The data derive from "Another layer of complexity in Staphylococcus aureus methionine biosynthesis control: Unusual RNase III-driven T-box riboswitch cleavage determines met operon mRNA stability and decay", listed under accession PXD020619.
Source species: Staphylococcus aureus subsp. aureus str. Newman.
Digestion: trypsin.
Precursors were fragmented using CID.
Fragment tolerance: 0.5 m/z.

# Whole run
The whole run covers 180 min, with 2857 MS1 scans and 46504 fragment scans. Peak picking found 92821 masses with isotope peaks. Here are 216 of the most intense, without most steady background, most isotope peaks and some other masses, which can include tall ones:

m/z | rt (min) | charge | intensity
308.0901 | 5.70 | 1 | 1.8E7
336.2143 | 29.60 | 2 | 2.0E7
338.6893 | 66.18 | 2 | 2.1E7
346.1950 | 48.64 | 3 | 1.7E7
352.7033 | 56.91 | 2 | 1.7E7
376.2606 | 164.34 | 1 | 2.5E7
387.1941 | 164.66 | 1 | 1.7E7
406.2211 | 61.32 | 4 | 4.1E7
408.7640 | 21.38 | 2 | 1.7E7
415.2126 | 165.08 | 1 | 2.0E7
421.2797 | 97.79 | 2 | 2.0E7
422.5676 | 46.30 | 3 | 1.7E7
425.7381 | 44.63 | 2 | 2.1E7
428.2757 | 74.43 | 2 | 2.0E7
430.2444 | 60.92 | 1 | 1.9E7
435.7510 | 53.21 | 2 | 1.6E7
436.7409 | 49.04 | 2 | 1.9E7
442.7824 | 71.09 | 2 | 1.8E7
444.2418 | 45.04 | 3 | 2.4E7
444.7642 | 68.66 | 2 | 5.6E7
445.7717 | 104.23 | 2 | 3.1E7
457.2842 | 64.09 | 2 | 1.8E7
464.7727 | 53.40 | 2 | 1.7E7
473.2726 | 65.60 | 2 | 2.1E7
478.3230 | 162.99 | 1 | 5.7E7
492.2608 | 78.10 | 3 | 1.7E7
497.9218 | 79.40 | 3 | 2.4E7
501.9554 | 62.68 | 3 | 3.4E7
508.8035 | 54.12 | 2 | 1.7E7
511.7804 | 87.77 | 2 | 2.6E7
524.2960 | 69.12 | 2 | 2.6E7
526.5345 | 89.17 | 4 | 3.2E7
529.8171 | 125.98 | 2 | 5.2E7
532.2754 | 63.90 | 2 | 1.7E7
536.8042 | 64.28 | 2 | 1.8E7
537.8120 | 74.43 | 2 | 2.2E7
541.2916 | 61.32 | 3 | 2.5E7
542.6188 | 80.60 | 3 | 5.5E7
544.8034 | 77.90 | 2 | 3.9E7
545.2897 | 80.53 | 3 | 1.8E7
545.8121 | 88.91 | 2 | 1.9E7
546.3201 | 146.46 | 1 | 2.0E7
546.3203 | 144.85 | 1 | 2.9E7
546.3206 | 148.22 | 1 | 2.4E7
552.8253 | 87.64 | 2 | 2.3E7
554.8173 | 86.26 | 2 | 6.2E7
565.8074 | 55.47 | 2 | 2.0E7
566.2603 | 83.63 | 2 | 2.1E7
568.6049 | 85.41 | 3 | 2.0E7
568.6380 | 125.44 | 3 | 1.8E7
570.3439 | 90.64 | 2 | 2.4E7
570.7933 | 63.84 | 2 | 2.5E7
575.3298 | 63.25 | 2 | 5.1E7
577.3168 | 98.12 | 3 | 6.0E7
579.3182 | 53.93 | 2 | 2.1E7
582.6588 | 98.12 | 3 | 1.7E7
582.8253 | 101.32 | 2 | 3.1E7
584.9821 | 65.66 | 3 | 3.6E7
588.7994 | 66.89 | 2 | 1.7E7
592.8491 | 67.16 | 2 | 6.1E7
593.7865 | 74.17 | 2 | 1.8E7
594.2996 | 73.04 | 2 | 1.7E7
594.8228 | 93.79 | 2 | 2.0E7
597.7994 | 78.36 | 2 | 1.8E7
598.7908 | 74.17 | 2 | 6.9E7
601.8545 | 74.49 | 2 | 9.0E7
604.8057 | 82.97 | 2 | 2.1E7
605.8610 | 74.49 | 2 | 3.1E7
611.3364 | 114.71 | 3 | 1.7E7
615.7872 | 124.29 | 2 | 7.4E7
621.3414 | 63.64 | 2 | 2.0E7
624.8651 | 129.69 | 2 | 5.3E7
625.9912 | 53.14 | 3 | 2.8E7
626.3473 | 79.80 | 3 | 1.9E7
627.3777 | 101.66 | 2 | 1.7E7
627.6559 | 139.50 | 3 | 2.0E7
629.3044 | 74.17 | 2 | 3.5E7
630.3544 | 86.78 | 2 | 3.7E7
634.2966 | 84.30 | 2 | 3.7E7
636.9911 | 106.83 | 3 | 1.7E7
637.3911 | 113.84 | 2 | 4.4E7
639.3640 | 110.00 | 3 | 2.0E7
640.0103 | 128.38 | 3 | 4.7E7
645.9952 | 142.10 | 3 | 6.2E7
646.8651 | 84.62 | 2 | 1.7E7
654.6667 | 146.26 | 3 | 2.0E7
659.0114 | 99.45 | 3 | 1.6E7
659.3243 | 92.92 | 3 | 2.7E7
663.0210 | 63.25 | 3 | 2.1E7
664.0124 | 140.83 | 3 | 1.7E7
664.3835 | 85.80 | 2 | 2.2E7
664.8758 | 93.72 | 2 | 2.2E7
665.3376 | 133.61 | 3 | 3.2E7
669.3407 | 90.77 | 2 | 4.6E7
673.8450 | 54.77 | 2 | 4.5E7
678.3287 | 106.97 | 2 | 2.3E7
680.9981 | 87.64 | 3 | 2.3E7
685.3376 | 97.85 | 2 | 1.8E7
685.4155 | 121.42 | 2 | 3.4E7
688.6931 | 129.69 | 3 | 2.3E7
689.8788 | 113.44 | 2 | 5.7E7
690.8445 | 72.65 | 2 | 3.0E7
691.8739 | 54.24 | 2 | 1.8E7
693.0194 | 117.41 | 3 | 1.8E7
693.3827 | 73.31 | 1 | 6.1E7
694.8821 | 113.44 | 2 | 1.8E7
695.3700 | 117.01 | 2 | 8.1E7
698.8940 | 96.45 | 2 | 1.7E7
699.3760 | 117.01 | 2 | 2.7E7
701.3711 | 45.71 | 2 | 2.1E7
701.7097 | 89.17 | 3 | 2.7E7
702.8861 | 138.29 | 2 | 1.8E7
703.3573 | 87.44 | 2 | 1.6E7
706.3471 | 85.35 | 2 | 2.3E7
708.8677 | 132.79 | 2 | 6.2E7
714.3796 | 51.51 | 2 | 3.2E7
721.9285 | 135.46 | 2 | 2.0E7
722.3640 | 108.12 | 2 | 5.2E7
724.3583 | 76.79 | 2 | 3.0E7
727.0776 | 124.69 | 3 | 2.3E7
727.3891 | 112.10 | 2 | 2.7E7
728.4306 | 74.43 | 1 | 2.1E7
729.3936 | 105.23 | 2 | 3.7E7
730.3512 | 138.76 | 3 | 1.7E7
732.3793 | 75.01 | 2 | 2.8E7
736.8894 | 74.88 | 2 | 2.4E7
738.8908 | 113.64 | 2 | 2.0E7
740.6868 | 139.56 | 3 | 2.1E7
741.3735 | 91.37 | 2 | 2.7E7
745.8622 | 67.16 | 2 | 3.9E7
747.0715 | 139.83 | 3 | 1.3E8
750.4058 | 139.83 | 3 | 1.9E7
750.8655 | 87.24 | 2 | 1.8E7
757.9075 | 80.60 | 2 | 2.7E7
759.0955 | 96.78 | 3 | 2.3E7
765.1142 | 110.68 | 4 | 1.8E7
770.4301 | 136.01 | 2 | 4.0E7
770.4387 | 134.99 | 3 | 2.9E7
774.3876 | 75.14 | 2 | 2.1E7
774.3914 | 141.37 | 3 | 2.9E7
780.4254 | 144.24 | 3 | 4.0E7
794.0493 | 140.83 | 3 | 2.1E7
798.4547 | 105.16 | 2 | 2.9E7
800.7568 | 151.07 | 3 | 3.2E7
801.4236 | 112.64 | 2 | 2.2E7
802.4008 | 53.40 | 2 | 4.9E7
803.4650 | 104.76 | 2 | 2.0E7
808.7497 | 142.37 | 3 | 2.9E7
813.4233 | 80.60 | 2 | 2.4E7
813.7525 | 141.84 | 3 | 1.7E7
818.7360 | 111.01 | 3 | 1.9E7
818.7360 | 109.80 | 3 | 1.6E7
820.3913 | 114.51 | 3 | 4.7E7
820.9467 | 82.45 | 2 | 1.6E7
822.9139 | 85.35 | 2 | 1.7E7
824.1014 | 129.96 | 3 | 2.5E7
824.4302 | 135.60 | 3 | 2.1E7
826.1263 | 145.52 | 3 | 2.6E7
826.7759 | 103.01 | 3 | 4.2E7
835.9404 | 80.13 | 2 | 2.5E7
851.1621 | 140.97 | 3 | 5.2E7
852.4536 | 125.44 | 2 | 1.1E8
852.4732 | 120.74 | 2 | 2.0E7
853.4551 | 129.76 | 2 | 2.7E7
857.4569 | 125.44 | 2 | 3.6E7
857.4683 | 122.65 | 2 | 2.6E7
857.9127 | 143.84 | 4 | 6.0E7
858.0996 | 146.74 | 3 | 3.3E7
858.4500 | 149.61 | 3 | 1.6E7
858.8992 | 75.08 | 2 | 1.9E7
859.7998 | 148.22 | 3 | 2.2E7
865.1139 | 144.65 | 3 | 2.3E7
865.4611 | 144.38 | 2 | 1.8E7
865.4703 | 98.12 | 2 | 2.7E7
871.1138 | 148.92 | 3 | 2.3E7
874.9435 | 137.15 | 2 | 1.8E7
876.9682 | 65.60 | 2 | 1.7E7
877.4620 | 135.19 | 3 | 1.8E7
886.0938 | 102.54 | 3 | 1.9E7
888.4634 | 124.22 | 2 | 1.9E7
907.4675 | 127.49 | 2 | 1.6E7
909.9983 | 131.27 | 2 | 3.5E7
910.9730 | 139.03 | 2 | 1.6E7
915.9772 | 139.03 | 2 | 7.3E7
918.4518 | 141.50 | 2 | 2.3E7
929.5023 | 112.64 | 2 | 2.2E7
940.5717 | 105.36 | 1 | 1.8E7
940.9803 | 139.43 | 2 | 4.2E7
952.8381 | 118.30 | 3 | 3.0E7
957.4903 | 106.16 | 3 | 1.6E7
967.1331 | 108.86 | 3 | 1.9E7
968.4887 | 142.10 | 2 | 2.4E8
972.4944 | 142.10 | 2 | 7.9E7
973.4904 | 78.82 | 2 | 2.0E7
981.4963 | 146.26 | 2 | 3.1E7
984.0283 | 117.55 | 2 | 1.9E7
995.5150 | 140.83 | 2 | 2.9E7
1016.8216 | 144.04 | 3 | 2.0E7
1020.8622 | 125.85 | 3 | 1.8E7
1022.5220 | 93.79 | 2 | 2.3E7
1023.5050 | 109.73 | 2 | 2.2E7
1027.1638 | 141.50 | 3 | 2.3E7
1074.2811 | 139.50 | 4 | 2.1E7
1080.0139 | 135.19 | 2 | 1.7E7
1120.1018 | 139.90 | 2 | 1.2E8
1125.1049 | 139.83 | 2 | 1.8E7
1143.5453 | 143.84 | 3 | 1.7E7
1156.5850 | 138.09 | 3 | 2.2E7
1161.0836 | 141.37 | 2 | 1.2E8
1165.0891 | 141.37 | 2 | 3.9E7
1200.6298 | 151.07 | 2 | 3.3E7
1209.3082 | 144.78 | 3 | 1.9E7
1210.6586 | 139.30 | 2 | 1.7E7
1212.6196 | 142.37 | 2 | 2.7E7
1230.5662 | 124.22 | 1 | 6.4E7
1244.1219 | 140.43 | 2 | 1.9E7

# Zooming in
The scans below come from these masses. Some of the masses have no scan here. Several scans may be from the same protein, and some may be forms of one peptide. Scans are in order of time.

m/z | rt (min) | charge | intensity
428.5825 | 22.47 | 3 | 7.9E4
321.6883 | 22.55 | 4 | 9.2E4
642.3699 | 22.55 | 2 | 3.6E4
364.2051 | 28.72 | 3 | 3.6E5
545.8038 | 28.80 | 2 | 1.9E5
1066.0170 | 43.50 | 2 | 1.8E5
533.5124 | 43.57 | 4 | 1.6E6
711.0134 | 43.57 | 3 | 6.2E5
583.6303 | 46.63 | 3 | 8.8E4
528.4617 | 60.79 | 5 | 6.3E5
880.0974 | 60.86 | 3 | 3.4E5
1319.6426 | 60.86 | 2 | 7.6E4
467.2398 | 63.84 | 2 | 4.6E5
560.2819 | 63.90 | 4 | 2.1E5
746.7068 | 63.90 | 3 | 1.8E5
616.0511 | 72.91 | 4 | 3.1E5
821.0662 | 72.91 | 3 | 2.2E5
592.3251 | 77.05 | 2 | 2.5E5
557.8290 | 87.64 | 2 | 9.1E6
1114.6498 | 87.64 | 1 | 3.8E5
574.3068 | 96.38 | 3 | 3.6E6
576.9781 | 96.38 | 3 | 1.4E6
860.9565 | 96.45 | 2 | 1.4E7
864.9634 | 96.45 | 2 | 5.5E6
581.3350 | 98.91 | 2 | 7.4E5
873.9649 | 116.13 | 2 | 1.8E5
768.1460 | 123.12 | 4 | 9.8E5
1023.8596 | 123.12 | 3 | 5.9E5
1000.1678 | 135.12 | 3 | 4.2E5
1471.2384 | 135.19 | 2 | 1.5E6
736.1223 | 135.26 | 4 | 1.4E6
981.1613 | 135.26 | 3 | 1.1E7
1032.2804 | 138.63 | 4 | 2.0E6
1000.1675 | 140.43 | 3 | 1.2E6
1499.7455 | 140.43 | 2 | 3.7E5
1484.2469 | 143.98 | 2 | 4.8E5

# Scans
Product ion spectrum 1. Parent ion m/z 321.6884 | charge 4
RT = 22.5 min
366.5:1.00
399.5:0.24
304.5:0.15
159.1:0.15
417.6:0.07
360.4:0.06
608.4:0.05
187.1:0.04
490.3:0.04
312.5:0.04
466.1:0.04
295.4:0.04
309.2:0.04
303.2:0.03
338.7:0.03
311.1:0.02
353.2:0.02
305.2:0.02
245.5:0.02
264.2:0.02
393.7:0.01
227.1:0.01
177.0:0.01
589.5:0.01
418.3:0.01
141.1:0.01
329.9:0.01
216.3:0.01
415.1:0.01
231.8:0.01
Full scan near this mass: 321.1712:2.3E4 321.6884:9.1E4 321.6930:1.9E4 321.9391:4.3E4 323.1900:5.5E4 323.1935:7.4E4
Shortlist:
- SVR[Label:13C(6)15N(4)]PPEPYK[Label:13C(6)15N(2)]GK[Label:13C(6)15N(2)]: 0.99
Interpreted peaks: y5 (608.4), y5 2+ (304.5), y7 2+ (417.6), y8 2+ (466.1), y9 3+ (366.5), y10 3+ (399.5), b2 (187.1), b3 (353.2), b6 2+ (338.7), a2 (159.1)

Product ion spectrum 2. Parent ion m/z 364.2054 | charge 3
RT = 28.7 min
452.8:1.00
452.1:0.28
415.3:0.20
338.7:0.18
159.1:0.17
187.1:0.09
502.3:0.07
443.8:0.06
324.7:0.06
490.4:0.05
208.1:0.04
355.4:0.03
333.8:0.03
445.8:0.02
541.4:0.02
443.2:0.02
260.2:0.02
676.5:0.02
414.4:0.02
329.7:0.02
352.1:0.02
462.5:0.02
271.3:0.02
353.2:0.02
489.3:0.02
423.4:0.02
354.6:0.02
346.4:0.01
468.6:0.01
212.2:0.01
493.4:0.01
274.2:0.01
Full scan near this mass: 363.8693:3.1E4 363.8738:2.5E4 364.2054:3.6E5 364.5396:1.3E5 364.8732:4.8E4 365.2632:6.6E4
Against scan 1, the neutral mass is about 193.13 Da lighter. Recurring here: scan 1's b2 and b6 2+. Shifted by that mass, divided by the ion's charge: that scan's y5 to 415.3 (y3 here), y5 2+ to 208.1 (y3 2+ here).
Shortlist:
- SVR[Label:13C(6)15N(4)]PPEPYK[Label:13C(6)15N(2)]: 0.99
Interpreted peaks: y3 (415.3), y3 2+ (208.1), y7 2+ (452.8), y8 2+ (502.3), b2 (187.1), b6 (676.5), b6 2+ (338.7), y7-H2O 2+ (443.8), a2 (159.1)

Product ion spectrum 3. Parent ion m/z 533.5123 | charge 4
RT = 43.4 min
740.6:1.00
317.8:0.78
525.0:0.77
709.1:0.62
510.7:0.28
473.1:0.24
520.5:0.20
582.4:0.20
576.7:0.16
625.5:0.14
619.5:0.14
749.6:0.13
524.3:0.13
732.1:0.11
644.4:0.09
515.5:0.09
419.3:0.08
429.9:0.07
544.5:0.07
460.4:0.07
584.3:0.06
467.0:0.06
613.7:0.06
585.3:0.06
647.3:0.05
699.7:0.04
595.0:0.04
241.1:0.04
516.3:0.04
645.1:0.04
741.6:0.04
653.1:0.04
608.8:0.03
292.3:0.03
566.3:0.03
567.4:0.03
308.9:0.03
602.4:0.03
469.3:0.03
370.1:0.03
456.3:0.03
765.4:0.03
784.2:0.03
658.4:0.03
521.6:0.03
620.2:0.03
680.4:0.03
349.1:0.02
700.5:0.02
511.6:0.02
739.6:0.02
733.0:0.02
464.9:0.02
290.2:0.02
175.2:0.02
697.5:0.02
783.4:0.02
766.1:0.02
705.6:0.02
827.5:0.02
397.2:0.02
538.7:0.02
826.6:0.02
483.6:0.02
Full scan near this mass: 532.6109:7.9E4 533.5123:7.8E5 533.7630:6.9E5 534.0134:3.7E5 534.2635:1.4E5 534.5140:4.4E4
Shortlist:
- QEENTIEVVRPSDSKEDR: 0.99
Interpreted peaks: y1 (175.2), y2 (290.2), y3 (419.3), y5 2+ (317.8), y10 2+ (595.0), y11 2+ (644.4), y12 2+ (709.1), y13 2+ (765.4), y13 3+ (510.7), y15 3+ (582.4), y16 3+ (625.5), b13 2+ (749.6), b3-NH3 (370.1), b5-H2O (584.3), b13-H2O 2+ (740.6), y12 3+ or a4 (473.1)

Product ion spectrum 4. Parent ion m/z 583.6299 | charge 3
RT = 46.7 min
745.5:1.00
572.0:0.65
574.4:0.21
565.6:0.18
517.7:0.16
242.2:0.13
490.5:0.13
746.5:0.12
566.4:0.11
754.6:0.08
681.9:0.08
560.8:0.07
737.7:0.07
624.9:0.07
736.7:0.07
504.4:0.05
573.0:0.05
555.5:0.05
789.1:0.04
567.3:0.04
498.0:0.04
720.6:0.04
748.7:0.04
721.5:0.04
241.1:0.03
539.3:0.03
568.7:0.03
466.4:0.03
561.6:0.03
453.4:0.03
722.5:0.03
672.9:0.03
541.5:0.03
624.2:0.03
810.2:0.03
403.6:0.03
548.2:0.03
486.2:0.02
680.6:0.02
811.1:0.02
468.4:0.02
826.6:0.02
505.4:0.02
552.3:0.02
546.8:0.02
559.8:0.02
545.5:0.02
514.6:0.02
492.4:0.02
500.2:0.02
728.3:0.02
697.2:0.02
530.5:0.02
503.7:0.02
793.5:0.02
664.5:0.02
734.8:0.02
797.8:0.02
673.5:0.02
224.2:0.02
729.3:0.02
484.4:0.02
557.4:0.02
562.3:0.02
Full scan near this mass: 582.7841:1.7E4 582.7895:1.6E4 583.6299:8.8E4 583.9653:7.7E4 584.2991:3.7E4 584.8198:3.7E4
Compared with scan 3, the neutral mass is about 382.15 Da lighter. Moved by the same mass, divided by the ion's charge: scan 3's y11 2+ to 453.4 (y8 2+ here), y12 2+ to 517.7 (y9 2+ here), y13 2+ to 574.4 (y10 2+ here).
Shortlist:
- QEENTIEVVR[Label:13C(6)15N(4)]PSDSK[Label:13C(6)15N(2)]: 0.99
Interpreted peaks: y2 (242.2), y8 2+ (453.4), y9 2+ (517.7), y10 2+ (574.4), y11 2+ (624.9), y12 2+ (681.9), b13 2+ (754.6), y10-H2O 2+ (565.6), b2-NH3 (241.1), b13-H2O 2+ (745.5)

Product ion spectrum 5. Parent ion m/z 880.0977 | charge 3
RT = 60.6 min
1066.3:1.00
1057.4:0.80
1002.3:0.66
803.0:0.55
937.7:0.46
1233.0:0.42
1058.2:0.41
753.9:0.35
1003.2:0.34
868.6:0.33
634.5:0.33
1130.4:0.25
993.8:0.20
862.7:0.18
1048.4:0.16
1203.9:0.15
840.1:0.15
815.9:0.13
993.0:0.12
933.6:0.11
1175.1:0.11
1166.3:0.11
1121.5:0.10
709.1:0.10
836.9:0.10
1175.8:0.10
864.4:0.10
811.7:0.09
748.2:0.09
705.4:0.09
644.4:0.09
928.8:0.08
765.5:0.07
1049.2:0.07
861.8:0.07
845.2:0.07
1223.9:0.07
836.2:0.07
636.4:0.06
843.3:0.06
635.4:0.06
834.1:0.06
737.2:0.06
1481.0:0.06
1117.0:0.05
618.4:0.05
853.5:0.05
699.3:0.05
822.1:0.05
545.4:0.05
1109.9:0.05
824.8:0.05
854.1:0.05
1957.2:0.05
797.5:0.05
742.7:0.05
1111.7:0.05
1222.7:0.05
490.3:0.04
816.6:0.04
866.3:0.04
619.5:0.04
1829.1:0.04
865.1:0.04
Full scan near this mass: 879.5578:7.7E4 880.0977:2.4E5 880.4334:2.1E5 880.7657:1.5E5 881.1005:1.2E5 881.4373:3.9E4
Shortlist:
- MTFKQEENTIEVVRPSDSKEDR: 0.99
Interpreted peaks: y5 (634.5), y7 (836.2), y8 (933.6), y9 2+ (545.4), y11 2+ (644.4), y12 2+ (709.1), y14 2+ (815.9), y16 2+ (937.7), y17 2+ (1002.3), y18 2+ (1066.3), y19 2+ (1130.4), y19 3+ (753.9), y20 2+ (1203.9), y20 3+ (803.0), y21 3+ (836.9), b5 (636.4), b10 (1222.7), b14 2+ (853.5), b20 2+ (1175.1), b21 2+ (1233.0), y17-H2O 2+ (993.0), b4-H2O (490.3), b5-H2O (618.4), b20-H2O 2+ (1166.3), a7 (866.3), y18-H2O 3+ or y18-NH3 3+ (705.4), y15-NH3 2+ or y15-H2O 2+ (864.4), y16-H2O 2+ or y16-NH3 2+ (928.8), y19-H2O 2+ or y19-NH3 2+ (1121.5), y5 isotope (635.4)

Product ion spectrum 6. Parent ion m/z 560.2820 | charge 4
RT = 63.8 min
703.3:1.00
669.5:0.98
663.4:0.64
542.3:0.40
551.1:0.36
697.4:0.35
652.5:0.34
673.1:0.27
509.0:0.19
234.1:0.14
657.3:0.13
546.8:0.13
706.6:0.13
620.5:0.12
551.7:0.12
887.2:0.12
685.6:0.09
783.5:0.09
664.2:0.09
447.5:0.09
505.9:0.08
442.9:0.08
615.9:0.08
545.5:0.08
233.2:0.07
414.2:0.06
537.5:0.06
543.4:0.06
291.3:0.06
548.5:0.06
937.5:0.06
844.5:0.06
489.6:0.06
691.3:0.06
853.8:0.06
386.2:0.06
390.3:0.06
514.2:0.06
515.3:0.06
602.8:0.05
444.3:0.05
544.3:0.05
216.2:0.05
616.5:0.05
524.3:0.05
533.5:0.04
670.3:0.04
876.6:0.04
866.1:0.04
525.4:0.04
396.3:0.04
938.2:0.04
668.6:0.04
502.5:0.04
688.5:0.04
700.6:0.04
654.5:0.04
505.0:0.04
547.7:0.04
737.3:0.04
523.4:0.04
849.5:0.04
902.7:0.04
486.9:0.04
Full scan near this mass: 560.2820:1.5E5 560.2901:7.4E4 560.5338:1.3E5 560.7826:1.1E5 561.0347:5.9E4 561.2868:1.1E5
Relative to scan 5, this peptide measures about 400.17 Da lighter. Shifted by that mass, divided by the ion's charge: that scan's y5 to 234.1 (y2 here), y12 2+ to 509.0 (y9 2+ here), y14 2+ to 615.9 (y11 2+ here), y18 2+ to 866.1 (y15 2+ here), y19 3+ to 620.5 (y16 3+ here).
Shortlist:
- MTFKQEENTIEVVRPSDSK: 0.99
Interpreted peaks: y2 (234.1), y9 2+ (509.0), y11 2+ (615.9), y12 2+ (673.1), y15 2+ (866.1), y16 3+ (620.5), y17 3+ (669.5), y18 3+ (703.3), b2 (233.2)

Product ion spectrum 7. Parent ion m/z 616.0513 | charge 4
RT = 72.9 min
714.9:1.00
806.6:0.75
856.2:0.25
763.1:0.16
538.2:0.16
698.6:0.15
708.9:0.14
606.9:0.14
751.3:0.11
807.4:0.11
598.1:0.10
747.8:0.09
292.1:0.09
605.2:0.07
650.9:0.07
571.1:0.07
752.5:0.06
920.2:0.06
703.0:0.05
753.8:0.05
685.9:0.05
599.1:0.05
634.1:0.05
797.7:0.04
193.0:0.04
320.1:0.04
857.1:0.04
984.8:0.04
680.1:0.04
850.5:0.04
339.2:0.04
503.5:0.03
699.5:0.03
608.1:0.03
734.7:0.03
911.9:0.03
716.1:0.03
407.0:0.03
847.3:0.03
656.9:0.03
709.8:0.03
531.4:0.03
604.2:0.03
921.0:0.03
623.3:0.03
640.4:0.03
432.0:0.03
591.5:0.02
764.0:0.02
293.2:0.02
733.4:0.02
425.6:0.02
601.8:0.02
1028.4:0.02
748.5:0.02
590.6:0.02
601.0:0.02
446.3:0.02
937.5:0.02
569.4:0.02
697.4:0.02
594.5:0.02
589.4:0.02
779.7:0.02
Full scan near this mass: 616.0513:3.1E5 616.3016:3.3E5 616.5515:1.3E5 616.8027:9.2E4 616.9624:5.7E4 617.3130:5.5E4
Shortlist:
- [Carbamidomethyl]-YVSSEQVSEEEINHEREVLK: 0.85
Interpreted peaks: y10 2+ (634.1), y11 2+ (698.6), y12 2+ (763.1), y13 2+ (806.6), y13 3+ (538.2), y14 2+ (856.2), y18 3+ (714.9), y19 3+ (747.8), b2 (320.1), b5 (623.3), b6 (751.3), b7 (850.5), b8 (937.5), b10 2+ (598.1), y18-H2O 3+ (708.9), a2 (292.1), b6 isotope (752.5)

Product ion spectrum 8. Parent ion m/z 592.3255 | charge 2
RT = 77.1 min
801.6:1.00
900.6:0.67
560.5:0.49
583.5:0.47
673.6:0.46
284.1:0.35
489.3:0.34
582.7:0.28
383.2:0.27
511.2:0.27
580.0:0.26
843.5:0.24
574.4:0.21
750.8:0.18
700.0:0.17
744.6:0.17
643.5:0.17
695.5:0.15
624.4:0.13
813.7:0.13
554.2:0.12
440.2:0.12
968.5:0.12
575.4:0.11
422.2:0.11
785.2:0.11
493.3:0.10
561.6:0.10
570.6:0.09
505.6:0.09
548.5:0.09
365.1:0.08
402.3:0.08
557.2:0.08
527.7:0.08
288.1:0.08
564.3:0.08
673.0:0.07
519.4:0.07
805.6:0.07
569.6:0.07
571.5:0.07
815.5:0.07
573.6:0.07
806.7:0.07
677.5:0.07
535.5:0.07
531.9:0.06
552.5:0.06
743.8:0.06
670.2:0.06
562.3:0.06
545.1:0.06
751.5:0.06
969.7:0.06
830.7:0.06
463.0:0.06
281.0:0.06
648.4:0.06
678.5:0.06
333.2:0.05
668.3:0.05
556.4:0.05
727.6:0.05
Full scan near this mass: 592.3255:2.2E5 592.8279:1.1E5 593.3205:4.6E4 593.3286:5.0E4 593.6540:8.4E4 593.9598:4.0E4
Shortlist:
- [Delta:H(2)C(2)]-EQVGALASNIR: 0.85
Interpreted peaks: y2 (288.1), y3 (402.3), y4 (489.3), y5 (560.5), y6 (673.6), y7 (744.6), y8 (801.6), y9 (900.6), b2 (284.1), b3 (383.2), b4 (440.2), b5 (511.2), b6 (624.4), b7 (695.5), b3-H2O (365.1), b4-H2O (422.2), b5-H2O (493.3), b7-H2O (677.5), parent-H2O 2+ (583.5), y5 isotope (561.6)

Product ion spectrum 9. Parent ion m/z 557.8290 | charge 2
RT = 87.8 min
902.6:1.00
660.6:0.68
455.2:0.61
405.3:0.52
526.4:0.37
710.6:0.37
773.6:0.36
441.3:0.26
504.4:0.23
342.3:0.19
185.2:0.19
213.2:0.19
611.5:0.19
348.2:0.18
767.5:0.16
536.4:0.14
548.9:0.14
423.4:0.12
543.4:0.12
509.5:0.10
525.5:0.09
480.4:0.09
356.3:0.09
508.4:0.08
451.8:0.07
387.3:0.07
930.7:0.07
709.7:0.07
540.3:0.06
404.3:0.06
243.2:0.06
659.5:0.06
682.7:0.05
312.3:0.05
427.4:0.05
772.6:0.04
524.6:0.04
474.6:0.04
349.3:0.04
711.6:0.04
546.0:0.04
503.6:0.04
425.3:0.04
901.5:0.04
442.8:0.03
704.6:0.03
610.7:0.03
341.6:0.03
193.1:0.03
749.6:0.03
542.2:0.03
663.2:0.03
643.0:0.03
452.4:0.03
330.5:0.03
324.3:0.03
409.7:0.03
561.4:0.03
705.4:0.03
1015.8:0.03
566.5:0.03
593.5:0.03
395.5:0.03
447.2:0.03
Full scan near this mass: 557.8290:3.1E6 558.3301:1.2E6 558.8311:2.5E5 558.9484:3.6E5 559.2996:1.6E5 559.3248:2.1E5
Shortlist:
- VLELVGVGYR[Label:13C(6)15N(4)]: 0.99
Interpreted peaks: y2 (348.2), y3 (405.3), y4 (504.4), y5 (561.4), y6 (660.6), y7 (773.6), y8 (902.6), y9 (1015.8), y9 2+ (508.4), b2 (213.2), b3 (342.3), b4 (455.2), b6 (611.5), b7 (710.6), b8 (767.5), b9 (930.7), y5-H2O (543.4), b3-H2O (324.3), b5-H2O (536.4), b6-H2O (593.5), a4 (427.4), a5 (526.4), y1 or a2 (185.2), parent-H2O 2+ (548.9), b7 isotope (711.6)

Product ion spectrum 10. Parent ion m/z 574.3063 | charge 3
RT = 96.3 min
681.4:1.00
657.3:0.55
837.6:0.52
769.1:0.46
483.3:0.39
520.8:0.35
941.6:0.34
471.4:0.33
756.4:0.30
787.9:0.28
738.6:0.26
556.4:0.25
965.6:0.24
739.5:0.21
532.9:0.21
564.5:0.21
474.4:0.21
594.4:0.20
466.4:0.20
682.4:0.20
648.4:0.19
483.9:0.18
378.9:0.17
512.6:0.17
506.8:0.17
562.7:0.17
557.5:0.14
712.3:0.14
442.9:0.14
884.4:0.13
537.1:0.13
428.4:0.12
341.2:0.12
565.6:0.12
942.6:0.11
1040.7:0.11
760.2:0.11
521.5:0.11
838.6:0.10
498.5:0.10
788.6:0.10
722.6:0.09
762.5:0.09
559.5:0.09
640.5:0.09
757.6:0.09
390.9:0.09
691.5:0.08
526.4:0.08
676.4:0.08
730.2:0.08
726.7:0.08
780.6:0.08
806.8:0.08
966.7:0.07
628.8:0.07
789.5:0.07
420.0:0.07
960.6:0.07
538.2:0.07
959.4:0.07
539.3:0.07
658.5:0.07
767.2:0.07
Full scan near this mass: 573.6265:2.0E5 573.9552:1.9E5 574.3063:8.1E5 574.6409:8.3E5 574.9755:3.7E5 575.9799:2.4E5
Shortlist:
- ALLNNMVQGVSQGYVK: 0.99
Interpreted peaks: y4 (466.4), y5 (594.4), y6 (681.4), y6 2+ (341.2), y7 (780.6), y7 2+ (390.9), y8 (837.6), y9 (965.6), y9 2+ (483.3), y10 2+ (532.9), y14 2+ (769.1), b5 (526.4), b7 (756.4), b8 2+ (442.9), b9 (941.6), b9 2+ (471.4), b10 (1040.7), b10 2+ (520.8), b11 2+ (564.5), b14 2+ (738.6), b15 2+ (787.9), y6 isotope (682.4), b7 isotope (757.6), y8 isotope (838.6), b9 isotope (942.6), y9 isotope (966.7)

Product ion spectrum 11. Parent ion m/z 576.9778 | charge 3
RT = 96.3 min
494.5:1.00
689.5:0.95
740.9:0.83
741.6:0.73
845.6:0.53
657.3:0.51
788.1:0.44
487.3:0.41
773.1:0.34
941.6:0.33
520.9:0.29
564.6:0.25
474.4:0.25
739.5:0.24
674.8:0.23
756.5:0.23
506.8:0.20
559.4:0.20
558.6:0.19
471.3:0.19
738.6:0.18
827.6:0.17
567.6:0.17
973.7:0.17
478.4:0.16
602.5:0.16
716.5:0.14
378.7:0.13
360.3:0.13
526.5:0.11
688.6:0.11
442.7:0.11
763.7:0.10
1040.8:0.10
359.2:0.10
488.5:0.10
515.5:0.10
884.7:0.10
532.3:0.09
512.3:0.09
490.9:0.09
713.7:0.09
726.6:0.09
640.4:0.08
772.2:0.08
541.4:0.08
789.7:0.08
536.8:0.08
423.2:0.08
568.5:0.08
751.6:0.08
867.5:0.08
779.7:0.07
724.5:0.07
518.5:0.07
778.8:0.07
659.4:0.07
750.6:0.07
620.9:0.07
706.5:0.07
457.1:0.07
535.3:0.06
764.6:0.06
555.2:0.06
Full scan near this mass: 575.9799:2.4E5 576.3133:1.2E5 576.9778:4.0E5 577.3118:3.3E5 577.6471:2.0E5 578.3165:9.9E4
Against scan 10, the neutral mass is about 8.01 Da heavier. The peaks in common include scan 10's b7, b8 2+, b9, b9 2+, b10, b10 2+, b11 2+ and b15 2+. Moved by the same mass, divided by the ion's charge: that scan's y4 to 474.4, y6 to 689.5, y8 to 845.6, y9 to 973.7, y9 2+ to 487.3.
Shortlist:
- ALLNNMVQGVSQGYVK[Label:13C(6)15N(2)]: 0.99
Interpreted peaks: y4 (474.4), y6 (689.5), y8 (845.6), y8 2+ (423.2), y9 (973.7), y9 2+ (487.3), y10 2+ (536.8), y12 2+ (659.4), y13 2+ (716.5), y14 2+ (773.1), b5 (526.5), b7 (756.5), b8 (884.7), b8 2+ (442.7), b9 (941.6), b9 2+ (471.3), b10 (1040.8), b10 2+ (520.9), b11 2+ (564.6), b15 2+ (788.1), b6-NH3 (640.4), b7-NH3 (739.5), b8-NH3 (867.5), y5 or y11 2+ (602.5), b6 or b13 2+ (657.3), b14 2+ or b7-H2O (738.6)

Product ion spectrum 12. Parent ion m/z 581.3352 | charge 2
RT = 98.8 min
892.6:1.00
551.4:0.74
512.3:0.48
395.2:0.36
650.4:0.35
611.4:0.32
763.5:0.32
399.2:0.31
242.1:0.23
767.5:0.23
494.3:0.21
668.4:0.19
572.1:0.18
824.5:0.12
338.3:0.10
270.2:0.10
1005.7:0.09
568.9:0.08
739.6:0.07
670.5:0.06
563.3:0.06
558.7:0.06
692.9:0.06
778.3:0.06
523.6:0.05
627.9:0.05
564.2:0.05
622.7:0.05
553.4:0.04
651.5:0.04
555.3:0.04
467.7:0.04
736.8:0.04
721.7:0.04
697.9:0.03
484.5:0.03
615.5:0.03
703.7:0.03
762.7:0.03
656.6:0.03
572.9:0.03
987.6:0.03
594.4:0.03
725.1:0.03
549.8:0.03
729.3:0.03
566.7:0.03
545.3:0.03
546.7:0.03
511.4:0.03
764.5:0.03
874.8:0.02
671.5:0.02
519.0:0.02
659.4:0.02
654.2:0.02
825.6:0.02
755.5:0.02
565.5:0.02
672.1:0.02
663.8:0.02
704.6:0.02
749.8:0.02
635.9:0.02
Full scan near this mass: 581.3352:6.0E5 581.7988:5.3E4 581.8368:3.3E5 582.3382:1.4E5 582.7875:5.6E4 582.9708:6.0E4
Shortlist:
- [Carbamidomethyl]-VLELVGVGYR: 0.90
Interpreted peaks: y2 (338.3), y3 (395.2), y4 (494.3), y5 (551.4), y6 (650.4), y7 (763.5), y8 (892.6), y9 (1005.7), b2 (270.2), b3 (399.2), b4 (512.3), b5 (611.4), b6 (668.4), b7 (767.5), b8 (824.5), a2 (242.1), parent-H2O 2+ (572.1), y6 isotope (651.5), y7 isotope (764.5), b8 isotope (825.6)

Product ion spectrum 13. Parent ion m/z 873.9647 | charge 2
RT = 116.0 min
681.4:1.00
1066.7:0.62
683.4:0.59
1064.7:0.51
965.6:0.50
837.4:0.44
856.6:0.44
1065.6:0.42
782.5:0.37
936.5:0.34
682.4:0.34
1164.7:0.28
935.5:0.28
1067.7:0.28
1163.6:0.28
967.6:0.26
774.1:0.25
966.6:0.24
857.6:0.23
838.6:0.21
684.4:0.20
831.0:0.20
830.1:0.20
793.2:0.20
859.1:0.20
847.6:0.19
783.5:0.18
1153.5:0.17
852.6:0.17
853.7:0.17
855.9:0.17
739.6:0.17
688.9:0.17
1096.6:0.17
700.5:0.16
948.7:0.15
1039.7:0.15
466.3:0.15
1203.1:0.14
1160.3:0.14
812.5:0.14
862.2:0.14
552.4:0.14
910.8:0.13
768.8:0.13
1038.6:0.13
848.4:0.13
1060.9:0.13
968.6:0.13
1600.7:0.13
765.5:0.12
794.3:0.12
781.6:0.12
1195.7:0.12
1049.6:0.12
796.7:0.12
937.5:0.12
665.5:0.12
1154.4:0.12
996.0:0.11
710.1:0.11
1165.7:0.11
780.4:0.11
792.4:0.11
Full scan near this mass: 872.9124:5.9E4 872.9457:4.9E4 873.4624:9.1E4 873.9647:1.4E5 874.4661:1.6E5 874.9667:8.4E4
Relative to scan 10, this peptide measures about 26.02 Da heavier. Recurring here: scan 10's y4, y6, y7, y8 and y9. Moved by the same mass: scan 10's b5 to 552.4, b7 to 782.5, b9 to 967.6, b10 to 1066.7.
Shortlist:
- [Delta:H(2)C(2)]-ALLNNMVQGVSQGYVK: 0.85
Interpreted peaks: y4 (466.3), y6 (681.4), y7 (780.4), y8 (837.4), y9 (965.6), y10 (1064.7), y11 (1195.7), b5 (552.4), b6 (683.4), b7 (782.5), b9 (967.6), b10 (1066.7), b6-H2O (665.5), b7-NH3 (765.5), b10-NH3 (1049.6), a10 (1038.6), y6 isotope (682.4), b6 isotope (684.4), b7 isotope (783.5), y8 isotope (838.6), y9 isotope (966.6), b9 isotope (968.6), y10 isotope (1065.6), b10 isotope (1067.7)

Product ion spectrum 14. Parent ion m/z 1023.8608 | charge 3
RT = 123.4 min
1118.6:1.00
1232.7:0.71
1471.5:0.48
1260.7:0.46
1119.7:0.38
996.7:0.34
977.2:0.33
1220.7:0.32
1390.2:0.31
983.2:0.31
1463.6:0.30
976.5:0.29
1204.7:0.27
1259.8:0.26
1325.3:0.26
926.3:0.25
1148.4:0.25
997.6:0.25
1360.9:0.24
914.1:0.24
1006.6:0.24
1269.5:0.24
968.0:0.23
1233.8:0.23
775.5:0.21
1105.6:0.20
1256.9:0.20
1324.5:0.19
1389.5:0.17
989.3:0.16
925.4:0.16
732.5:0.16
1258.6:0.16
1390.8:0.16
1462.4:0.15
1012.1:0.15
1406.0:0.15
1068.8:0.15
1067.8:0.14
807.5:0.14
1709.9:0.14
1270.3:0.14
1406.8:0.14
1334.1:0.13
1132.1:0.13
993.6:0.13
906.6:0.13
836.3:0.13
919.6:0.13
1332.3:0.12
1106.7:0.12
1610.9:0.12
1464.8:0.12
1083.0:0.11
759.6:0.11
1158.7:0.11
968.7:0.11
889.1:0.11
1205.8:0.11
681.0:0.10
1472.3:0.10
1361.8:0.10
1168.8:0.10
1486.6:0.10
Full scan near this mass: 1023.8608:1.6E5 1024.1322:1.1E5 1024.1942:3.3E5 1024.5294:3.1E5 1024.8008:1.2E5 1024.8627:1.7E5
Shortlist:
- KYLQEIC[Carbamidomethyl]AVDQDFVKNPDVTVEAFLK: 0.99
Interpreted peaks: y7 (807.5), y8 (906.6), y10 (1118.6), y11 (1232.7), y12 (1360.9), y12 2+ (681.0), y16 2+ (925.4), y17 2+ (983.2), y20 2+ (1148.4), y21 2+ (1204.7), y22 2+ (1269.5), y25 2+ (1471.5), b6 (775.5), b8 (1006.6), b9 (1105.6), b10 (1220.7), b12 2+ (732.5), b13 (1610.9), b14 (1709.9), b15 2+ (919.6), b16 2+ (976.5), b19 2+ (1132.1), b23 2+ (1332.3), b24 2+ (1406.0), b25 2+ or y25-H2O 2+ (1462.4), b9 isotope (1106.7), y10 isotope (1119.7), y11 isotope (1233.8), y12 isotope (1361.8)

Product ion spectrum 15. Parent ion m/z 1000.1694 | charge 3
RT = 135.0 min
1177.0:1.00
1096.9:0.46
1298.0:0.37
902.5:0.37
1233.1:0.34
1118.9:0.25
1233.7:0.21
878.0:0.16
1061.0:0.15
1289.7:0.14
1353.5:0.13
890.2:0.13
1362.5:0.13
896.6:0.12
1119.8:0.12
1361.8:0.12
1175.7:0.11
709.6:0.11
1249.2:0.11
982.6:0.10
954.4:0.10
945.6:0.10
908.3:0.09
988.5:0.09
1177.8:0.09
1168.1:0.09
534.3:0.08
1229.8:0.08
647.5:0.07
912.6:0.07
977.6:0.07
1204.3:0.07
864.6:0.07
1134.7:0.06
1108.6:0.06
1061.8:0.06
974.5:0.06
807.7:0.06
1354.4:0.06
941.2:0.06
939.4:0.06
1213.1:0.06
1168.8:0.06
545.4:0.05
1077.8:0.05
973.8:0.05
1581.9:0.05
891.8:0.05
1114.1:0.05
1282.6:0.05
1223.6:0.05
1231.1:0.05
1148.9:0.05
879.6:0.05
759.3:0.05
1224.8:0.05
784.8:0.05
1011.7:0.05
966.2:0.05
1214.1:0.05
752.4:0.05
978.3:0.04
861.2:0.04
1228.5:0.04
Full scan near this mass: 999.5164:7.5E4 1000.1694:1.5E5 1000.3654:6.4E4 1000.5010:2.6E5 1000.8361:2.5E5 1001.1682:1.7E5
Shortlist: no confident match

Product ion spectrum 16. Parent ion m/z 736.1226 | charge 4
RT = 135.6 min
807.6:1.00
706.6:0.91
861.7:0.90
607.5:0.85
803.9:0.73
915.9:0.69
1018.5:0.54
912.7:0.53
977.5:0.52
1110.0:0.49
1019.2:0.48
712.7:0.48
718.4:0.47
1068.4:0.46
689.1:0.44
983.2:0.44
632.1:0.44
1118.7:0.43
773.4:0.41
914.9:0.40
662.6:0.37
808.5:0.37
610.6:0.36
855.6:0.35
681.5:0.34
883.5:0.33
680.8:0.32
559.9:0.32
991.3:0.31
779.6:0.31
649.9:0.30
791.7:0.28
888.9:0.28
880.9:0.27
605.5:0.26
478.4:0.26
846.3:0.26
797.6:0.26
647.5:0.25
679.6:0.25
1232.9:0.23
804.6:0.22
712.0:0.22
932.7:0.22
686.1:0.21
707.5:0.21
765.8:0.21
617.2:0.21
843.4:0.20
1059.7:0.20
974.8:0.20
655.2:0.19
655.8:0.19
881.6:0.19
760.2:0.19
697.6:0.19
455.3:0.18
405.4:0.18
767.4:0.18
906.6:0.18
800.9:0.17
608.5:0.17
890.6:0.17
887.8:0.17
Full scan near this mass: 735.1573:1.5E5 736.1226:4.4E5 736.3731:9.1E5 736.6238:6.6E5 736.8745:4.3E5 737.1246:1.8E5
Relative to scan 14, this peptide measures about 128.10 Da lighter. The peaks in common include that scan's y7, y8, y10, y12 2+ and y17 2+. Shifted by that mass, divided by the ion's charge: that scan's b6 to 647.5 (b5 here), b9 to 977.5 (b8 here), b15 2+ to 855.6 (b14 2+ here), b16 2+ to 912.7 (b15 2+ here), y16 2+ to 861.7 (y15 2+ here).
Shortlist:
- YLQEIC[Carbamidomethyl]AVDQDFVKNPDVTVEAFLK: 0.99
Interpreted peaks: y4 (478.4), y5 (607.5), y6 (706.6), y7 (807.6), y8 (906.6), y10 (1118.7), y10 2+ (559.9), y12 2+ (680.8), y15 2+ (861.7), y17 2+ (983.2), y17 3+ (655.8), y18 3+ (689.1), y19 3+ (712.7), b3 (405.4), b5 (647.5), b8 (977.5), b13 2+ (791.7), b14 2+ (855.6), b15 2+ (912.7), b17 2+ (1018.5), y21 3+ or y14 2+ (803.9), y19 2+ or b18 2+ (1068.4), b21 2+ or y11 (1232.9), y5 isotope (608.5), y6 isotope (707.5), y7 isotope (808.5)

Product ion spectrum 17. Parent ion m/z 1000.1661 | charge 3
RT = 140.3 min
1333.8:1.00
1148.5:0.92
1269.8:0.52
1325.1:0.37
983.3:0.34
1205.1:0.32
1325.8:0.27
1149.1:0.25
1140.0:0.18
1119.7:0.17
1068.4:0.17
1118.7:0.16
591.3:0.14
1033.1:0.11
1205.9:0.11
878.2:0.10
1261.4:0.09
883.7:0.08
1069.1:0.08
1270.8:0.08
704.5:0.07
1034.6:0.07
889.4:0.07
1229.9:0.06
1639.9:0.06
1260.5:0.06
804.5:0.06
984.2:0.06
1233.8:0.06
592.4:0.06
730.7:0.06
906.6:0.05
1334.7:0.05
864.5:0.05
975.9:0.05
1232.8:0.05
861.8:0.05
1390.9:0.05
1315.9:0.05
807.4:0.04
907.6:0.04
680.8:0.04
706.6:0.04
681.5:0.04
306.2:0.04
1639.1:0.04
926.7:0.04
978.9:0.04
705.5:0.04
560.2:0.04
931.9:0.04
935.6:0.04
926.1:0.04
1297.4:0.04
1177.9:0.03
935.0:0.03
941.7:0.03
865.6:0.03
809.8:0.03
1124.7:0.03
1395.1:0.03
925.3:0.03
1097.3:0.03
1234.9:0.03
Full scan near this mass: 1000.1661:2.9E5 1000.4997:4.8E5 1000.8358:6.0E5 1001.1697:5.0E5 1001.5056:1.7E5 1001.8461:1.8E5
Compared with scan 16, the neutral mass is about 57.02 Da heavier. Shared peaks include scan 16's y6, y7, y8, y10, y15 2+ and y17 2+. Moved by the same mass: scan 16's b5 to 704.5, b8 to 1034.6.
Shortlist:
- [Carbamidomethyl]-YLQEIC[Carbamidomethyl]AVDQDFVKNPDVTVEAFLK: 0.90
Interpreted peaks: y6 (706.6), y7 (807.4), y8 (906.6), y10 (1118.7), y11 (1232.8), y13 2+ (730.7), y15 2+ (861.8), y17 2+ (983.3), y19 2+ (1068.4), y20 2+ (1148.5), y21 2+ (1205.1), b4 (591.3), b5 (704.5), b6 (864.5), b7 (935.6), b8 (1034.6), b21 2+ (1261.4), y20-NH3 2+ (1140.0), a2 (306.2), b4 isotope (592.4), b5 isotope (705.5), b6 isotope (865.6)

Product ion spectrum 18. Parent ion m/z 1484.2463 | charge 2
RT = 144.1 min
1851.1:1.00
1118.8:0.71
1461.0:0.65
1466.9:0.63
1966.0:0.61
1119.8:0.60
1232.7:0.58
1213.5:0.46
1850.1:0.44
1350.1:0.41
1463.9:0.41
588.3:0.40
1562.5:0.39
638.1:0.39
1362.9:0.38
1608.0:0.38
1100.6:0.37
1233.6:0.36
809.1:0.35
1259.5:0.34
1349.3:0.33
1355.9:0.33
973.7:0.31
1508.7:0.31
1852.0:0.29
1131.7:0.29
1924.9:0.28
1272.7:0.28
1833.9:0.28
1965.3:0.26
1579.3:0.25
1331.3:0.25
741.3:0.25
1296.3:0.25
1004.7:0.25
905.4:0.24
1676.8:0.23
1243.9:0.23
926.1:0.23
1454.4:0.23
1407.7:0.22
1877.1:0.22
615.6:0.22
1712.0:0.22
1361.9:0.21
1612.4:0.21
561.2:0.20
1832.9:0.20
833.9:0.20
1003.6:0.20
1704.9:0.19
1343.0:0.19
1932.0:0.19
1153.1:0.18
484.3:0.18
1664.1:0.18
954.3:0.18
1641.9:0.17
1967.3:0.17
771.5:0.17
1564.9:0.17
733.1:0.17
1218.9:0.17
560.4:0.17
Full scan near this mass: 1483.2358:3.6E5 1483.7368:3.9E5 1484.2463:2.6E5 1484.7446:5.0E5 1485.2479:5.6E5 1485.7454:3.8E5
Shortlist:
- [Delta:H(2)C(2)]-YLQEIC[Carbamidomethyl]AVDQDFVKNPDVTVEAFLK: 0.40
Interpreted peaks: y11 (1232.7), y16 (1850.1), y17 (1965.3), b4 (560.4), b8 (1003.6), b11 (1361.9), b12 (1508.7), b13 (1608.0), b19 2+ (1131.7), y9-NH3 (1004.7), y12-H2O (1343.0), b9-H2O (1100.6), a10 (1218.9), y10 or b9 (1118.8), y11 isotope (1233.6)

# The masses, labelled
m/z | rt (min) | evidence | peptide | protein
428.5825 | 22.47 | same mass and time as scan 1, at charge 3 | SVR[Label:13C(6)15N(4)]PPEPYK[Label:13C(6)15N(2)]GK[Label:13C(6)15N(2)] | rplF
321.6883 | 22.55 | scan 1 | SVR[Label:13C(6)15N(4)]PPEPYK[Label:13C(6)15N(2)]GK[Label:13C(6)15N(2)] | rplF
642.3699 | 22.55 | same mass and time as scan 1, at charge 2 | SVR[Label:13C(6)15N(4)]PPEPYK[Label:13C(6)15N(2)]GK[Label:13C(6)15N(2)] | rplF
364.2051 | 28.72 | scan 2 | SVR[Label:13C(6)15N(4)]PPEPYK[Label:13C(6)15N(2)] | rplF
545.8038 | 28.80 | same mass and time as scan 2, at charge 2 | SVR[Label:13C(6)15N(4)]PPEPYK[Label:13C(6)15N(2)] | rplF
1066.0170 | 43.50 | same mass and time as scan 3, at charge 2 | QEENTIEVVRPSDSKEDR | rplF
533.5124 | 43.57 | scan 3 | QEENTIEVVRPSDSKEDR | rplF
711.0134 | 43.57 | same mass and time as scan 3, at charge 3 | QEENTIEVVRPSDSKEDR | rplF
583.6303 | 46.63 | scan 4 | QEENTIEVVR[Label:13C(6)15N(4)]PSDSK[Label:13C(6)15N(2)] | rplF
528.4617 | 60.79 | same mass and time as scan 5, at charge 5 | MTFKQEENTIEVVRPSDSKEDR | rplF
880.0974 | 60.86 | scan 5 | MTFKQEENTIEVVRPSDSKEDR | rplF
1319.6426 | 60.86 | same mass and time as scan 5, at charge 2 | MTFKQEENTIEVVRPSDSKEDR | rplF
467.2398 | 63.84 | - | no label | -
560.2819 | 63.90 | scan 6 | MTFKQEENTIEVVRPSDSK | rplF
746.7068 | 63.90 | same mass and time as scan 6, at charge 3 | MTFKQEENTIEVVRPSDSK | rplF
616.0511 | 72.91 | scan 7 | [Carbamidomethyl]-YVSSEQVSEEEINHEREVLK | tsf
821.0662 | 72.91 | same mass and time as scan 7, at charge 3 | [Carbamidomethyl]-YVSSEQVSEEEINHEREVLK | tsf
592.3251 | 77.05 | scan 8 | [Delta:H(2)C(2)]-EQVGALASNIR | rplF
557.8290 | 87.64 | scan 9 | VLELVGVGYR[Label:13C(6)15N(4)] | rplF
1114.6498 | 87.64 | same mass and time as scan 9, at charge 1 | VLELVGVGYR[Label:13C(6)15N(4)] | rplF
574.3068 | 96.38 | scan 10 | ALLNNMVQGVSQGYVK | rplF
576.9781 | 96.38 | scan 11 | ALLNNMVQGVSQGYVK[Label:13C(6)15N(2)] | rplF
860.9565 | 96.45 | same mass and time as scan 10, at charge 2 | ALLNNMVQGVSQGYVK | rplF
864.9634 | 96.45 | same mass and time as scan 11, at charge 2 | ALLNNMVQGVSQGYVK[Label:13C(6)15N(2)] | rplF
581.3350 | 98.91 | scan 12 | [Carbamidomethyl]-VLELVGVGYR | rplF
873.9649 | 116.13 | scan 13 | [Delta:H(2)C(2)]-ALLNNMVQGVSQGYVK | rplF
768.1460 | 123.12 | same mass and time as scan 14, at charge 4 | KYLQEIC[Carbamidomethyl]AVDQDFVKNPDVTVEAFLK | tsf
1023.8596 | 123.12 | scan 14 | KYLQEIC[Carbamidomethyl]AVDQDFVKNPDVTVEAFLK | tsf
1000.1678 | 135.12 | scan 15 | no label | -
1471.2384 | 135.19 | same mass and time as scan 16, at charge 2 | YLQEIC[Carbamidomethyl]AVDQDFVKNPDVTVEAFLK | tsf
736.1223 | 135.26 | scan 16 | YLQEIC[Carbamidomethyl]AVDQDFVKNPDVTVEAFLK | tsf
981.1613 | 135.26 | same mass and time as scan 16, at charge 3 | YLQEIC[Carbamidomethyl]AVDQDFVKNPDVTVEAFLK | tsf
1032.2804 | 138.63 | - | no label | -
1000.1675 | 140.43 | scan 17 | [Carbamidomethyl]-YLQEIC[Carbamidomethyl]AVDQDFVKNPDVTVEAFLK | tsf
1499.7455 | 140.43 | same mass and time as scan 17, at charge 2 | [Carbamidomethyl]-YLQEIC[Carbamidomethyl]AVDQDFVKNPDVTVEAFLK | tsf
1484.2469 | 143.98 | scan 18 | [Delta:H(2)C(2)]-YLQEIC[Carbamidomethyl]AVDQDFVKNPDVTVEAFLK (only a guess) | tsf, if the peptide is right

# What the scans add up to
- Scans 1, 2, 3, 4, 5, 6, 8, 9, 10, 11, 12 and 13: 9 peptides of Large ribosomal subunit protein uL6 (rplF, A6QJ77). These scans cover residues 41-62, 70-95 and 139-160 of its 178 residues.
- Scans 7, 14, 16 and 17: 3 peptides of Elongation factor Ts (tsf, P64054). These scans cover residues 192-211 and 234-259 of its 293 residues. Scan 18 may belong here too.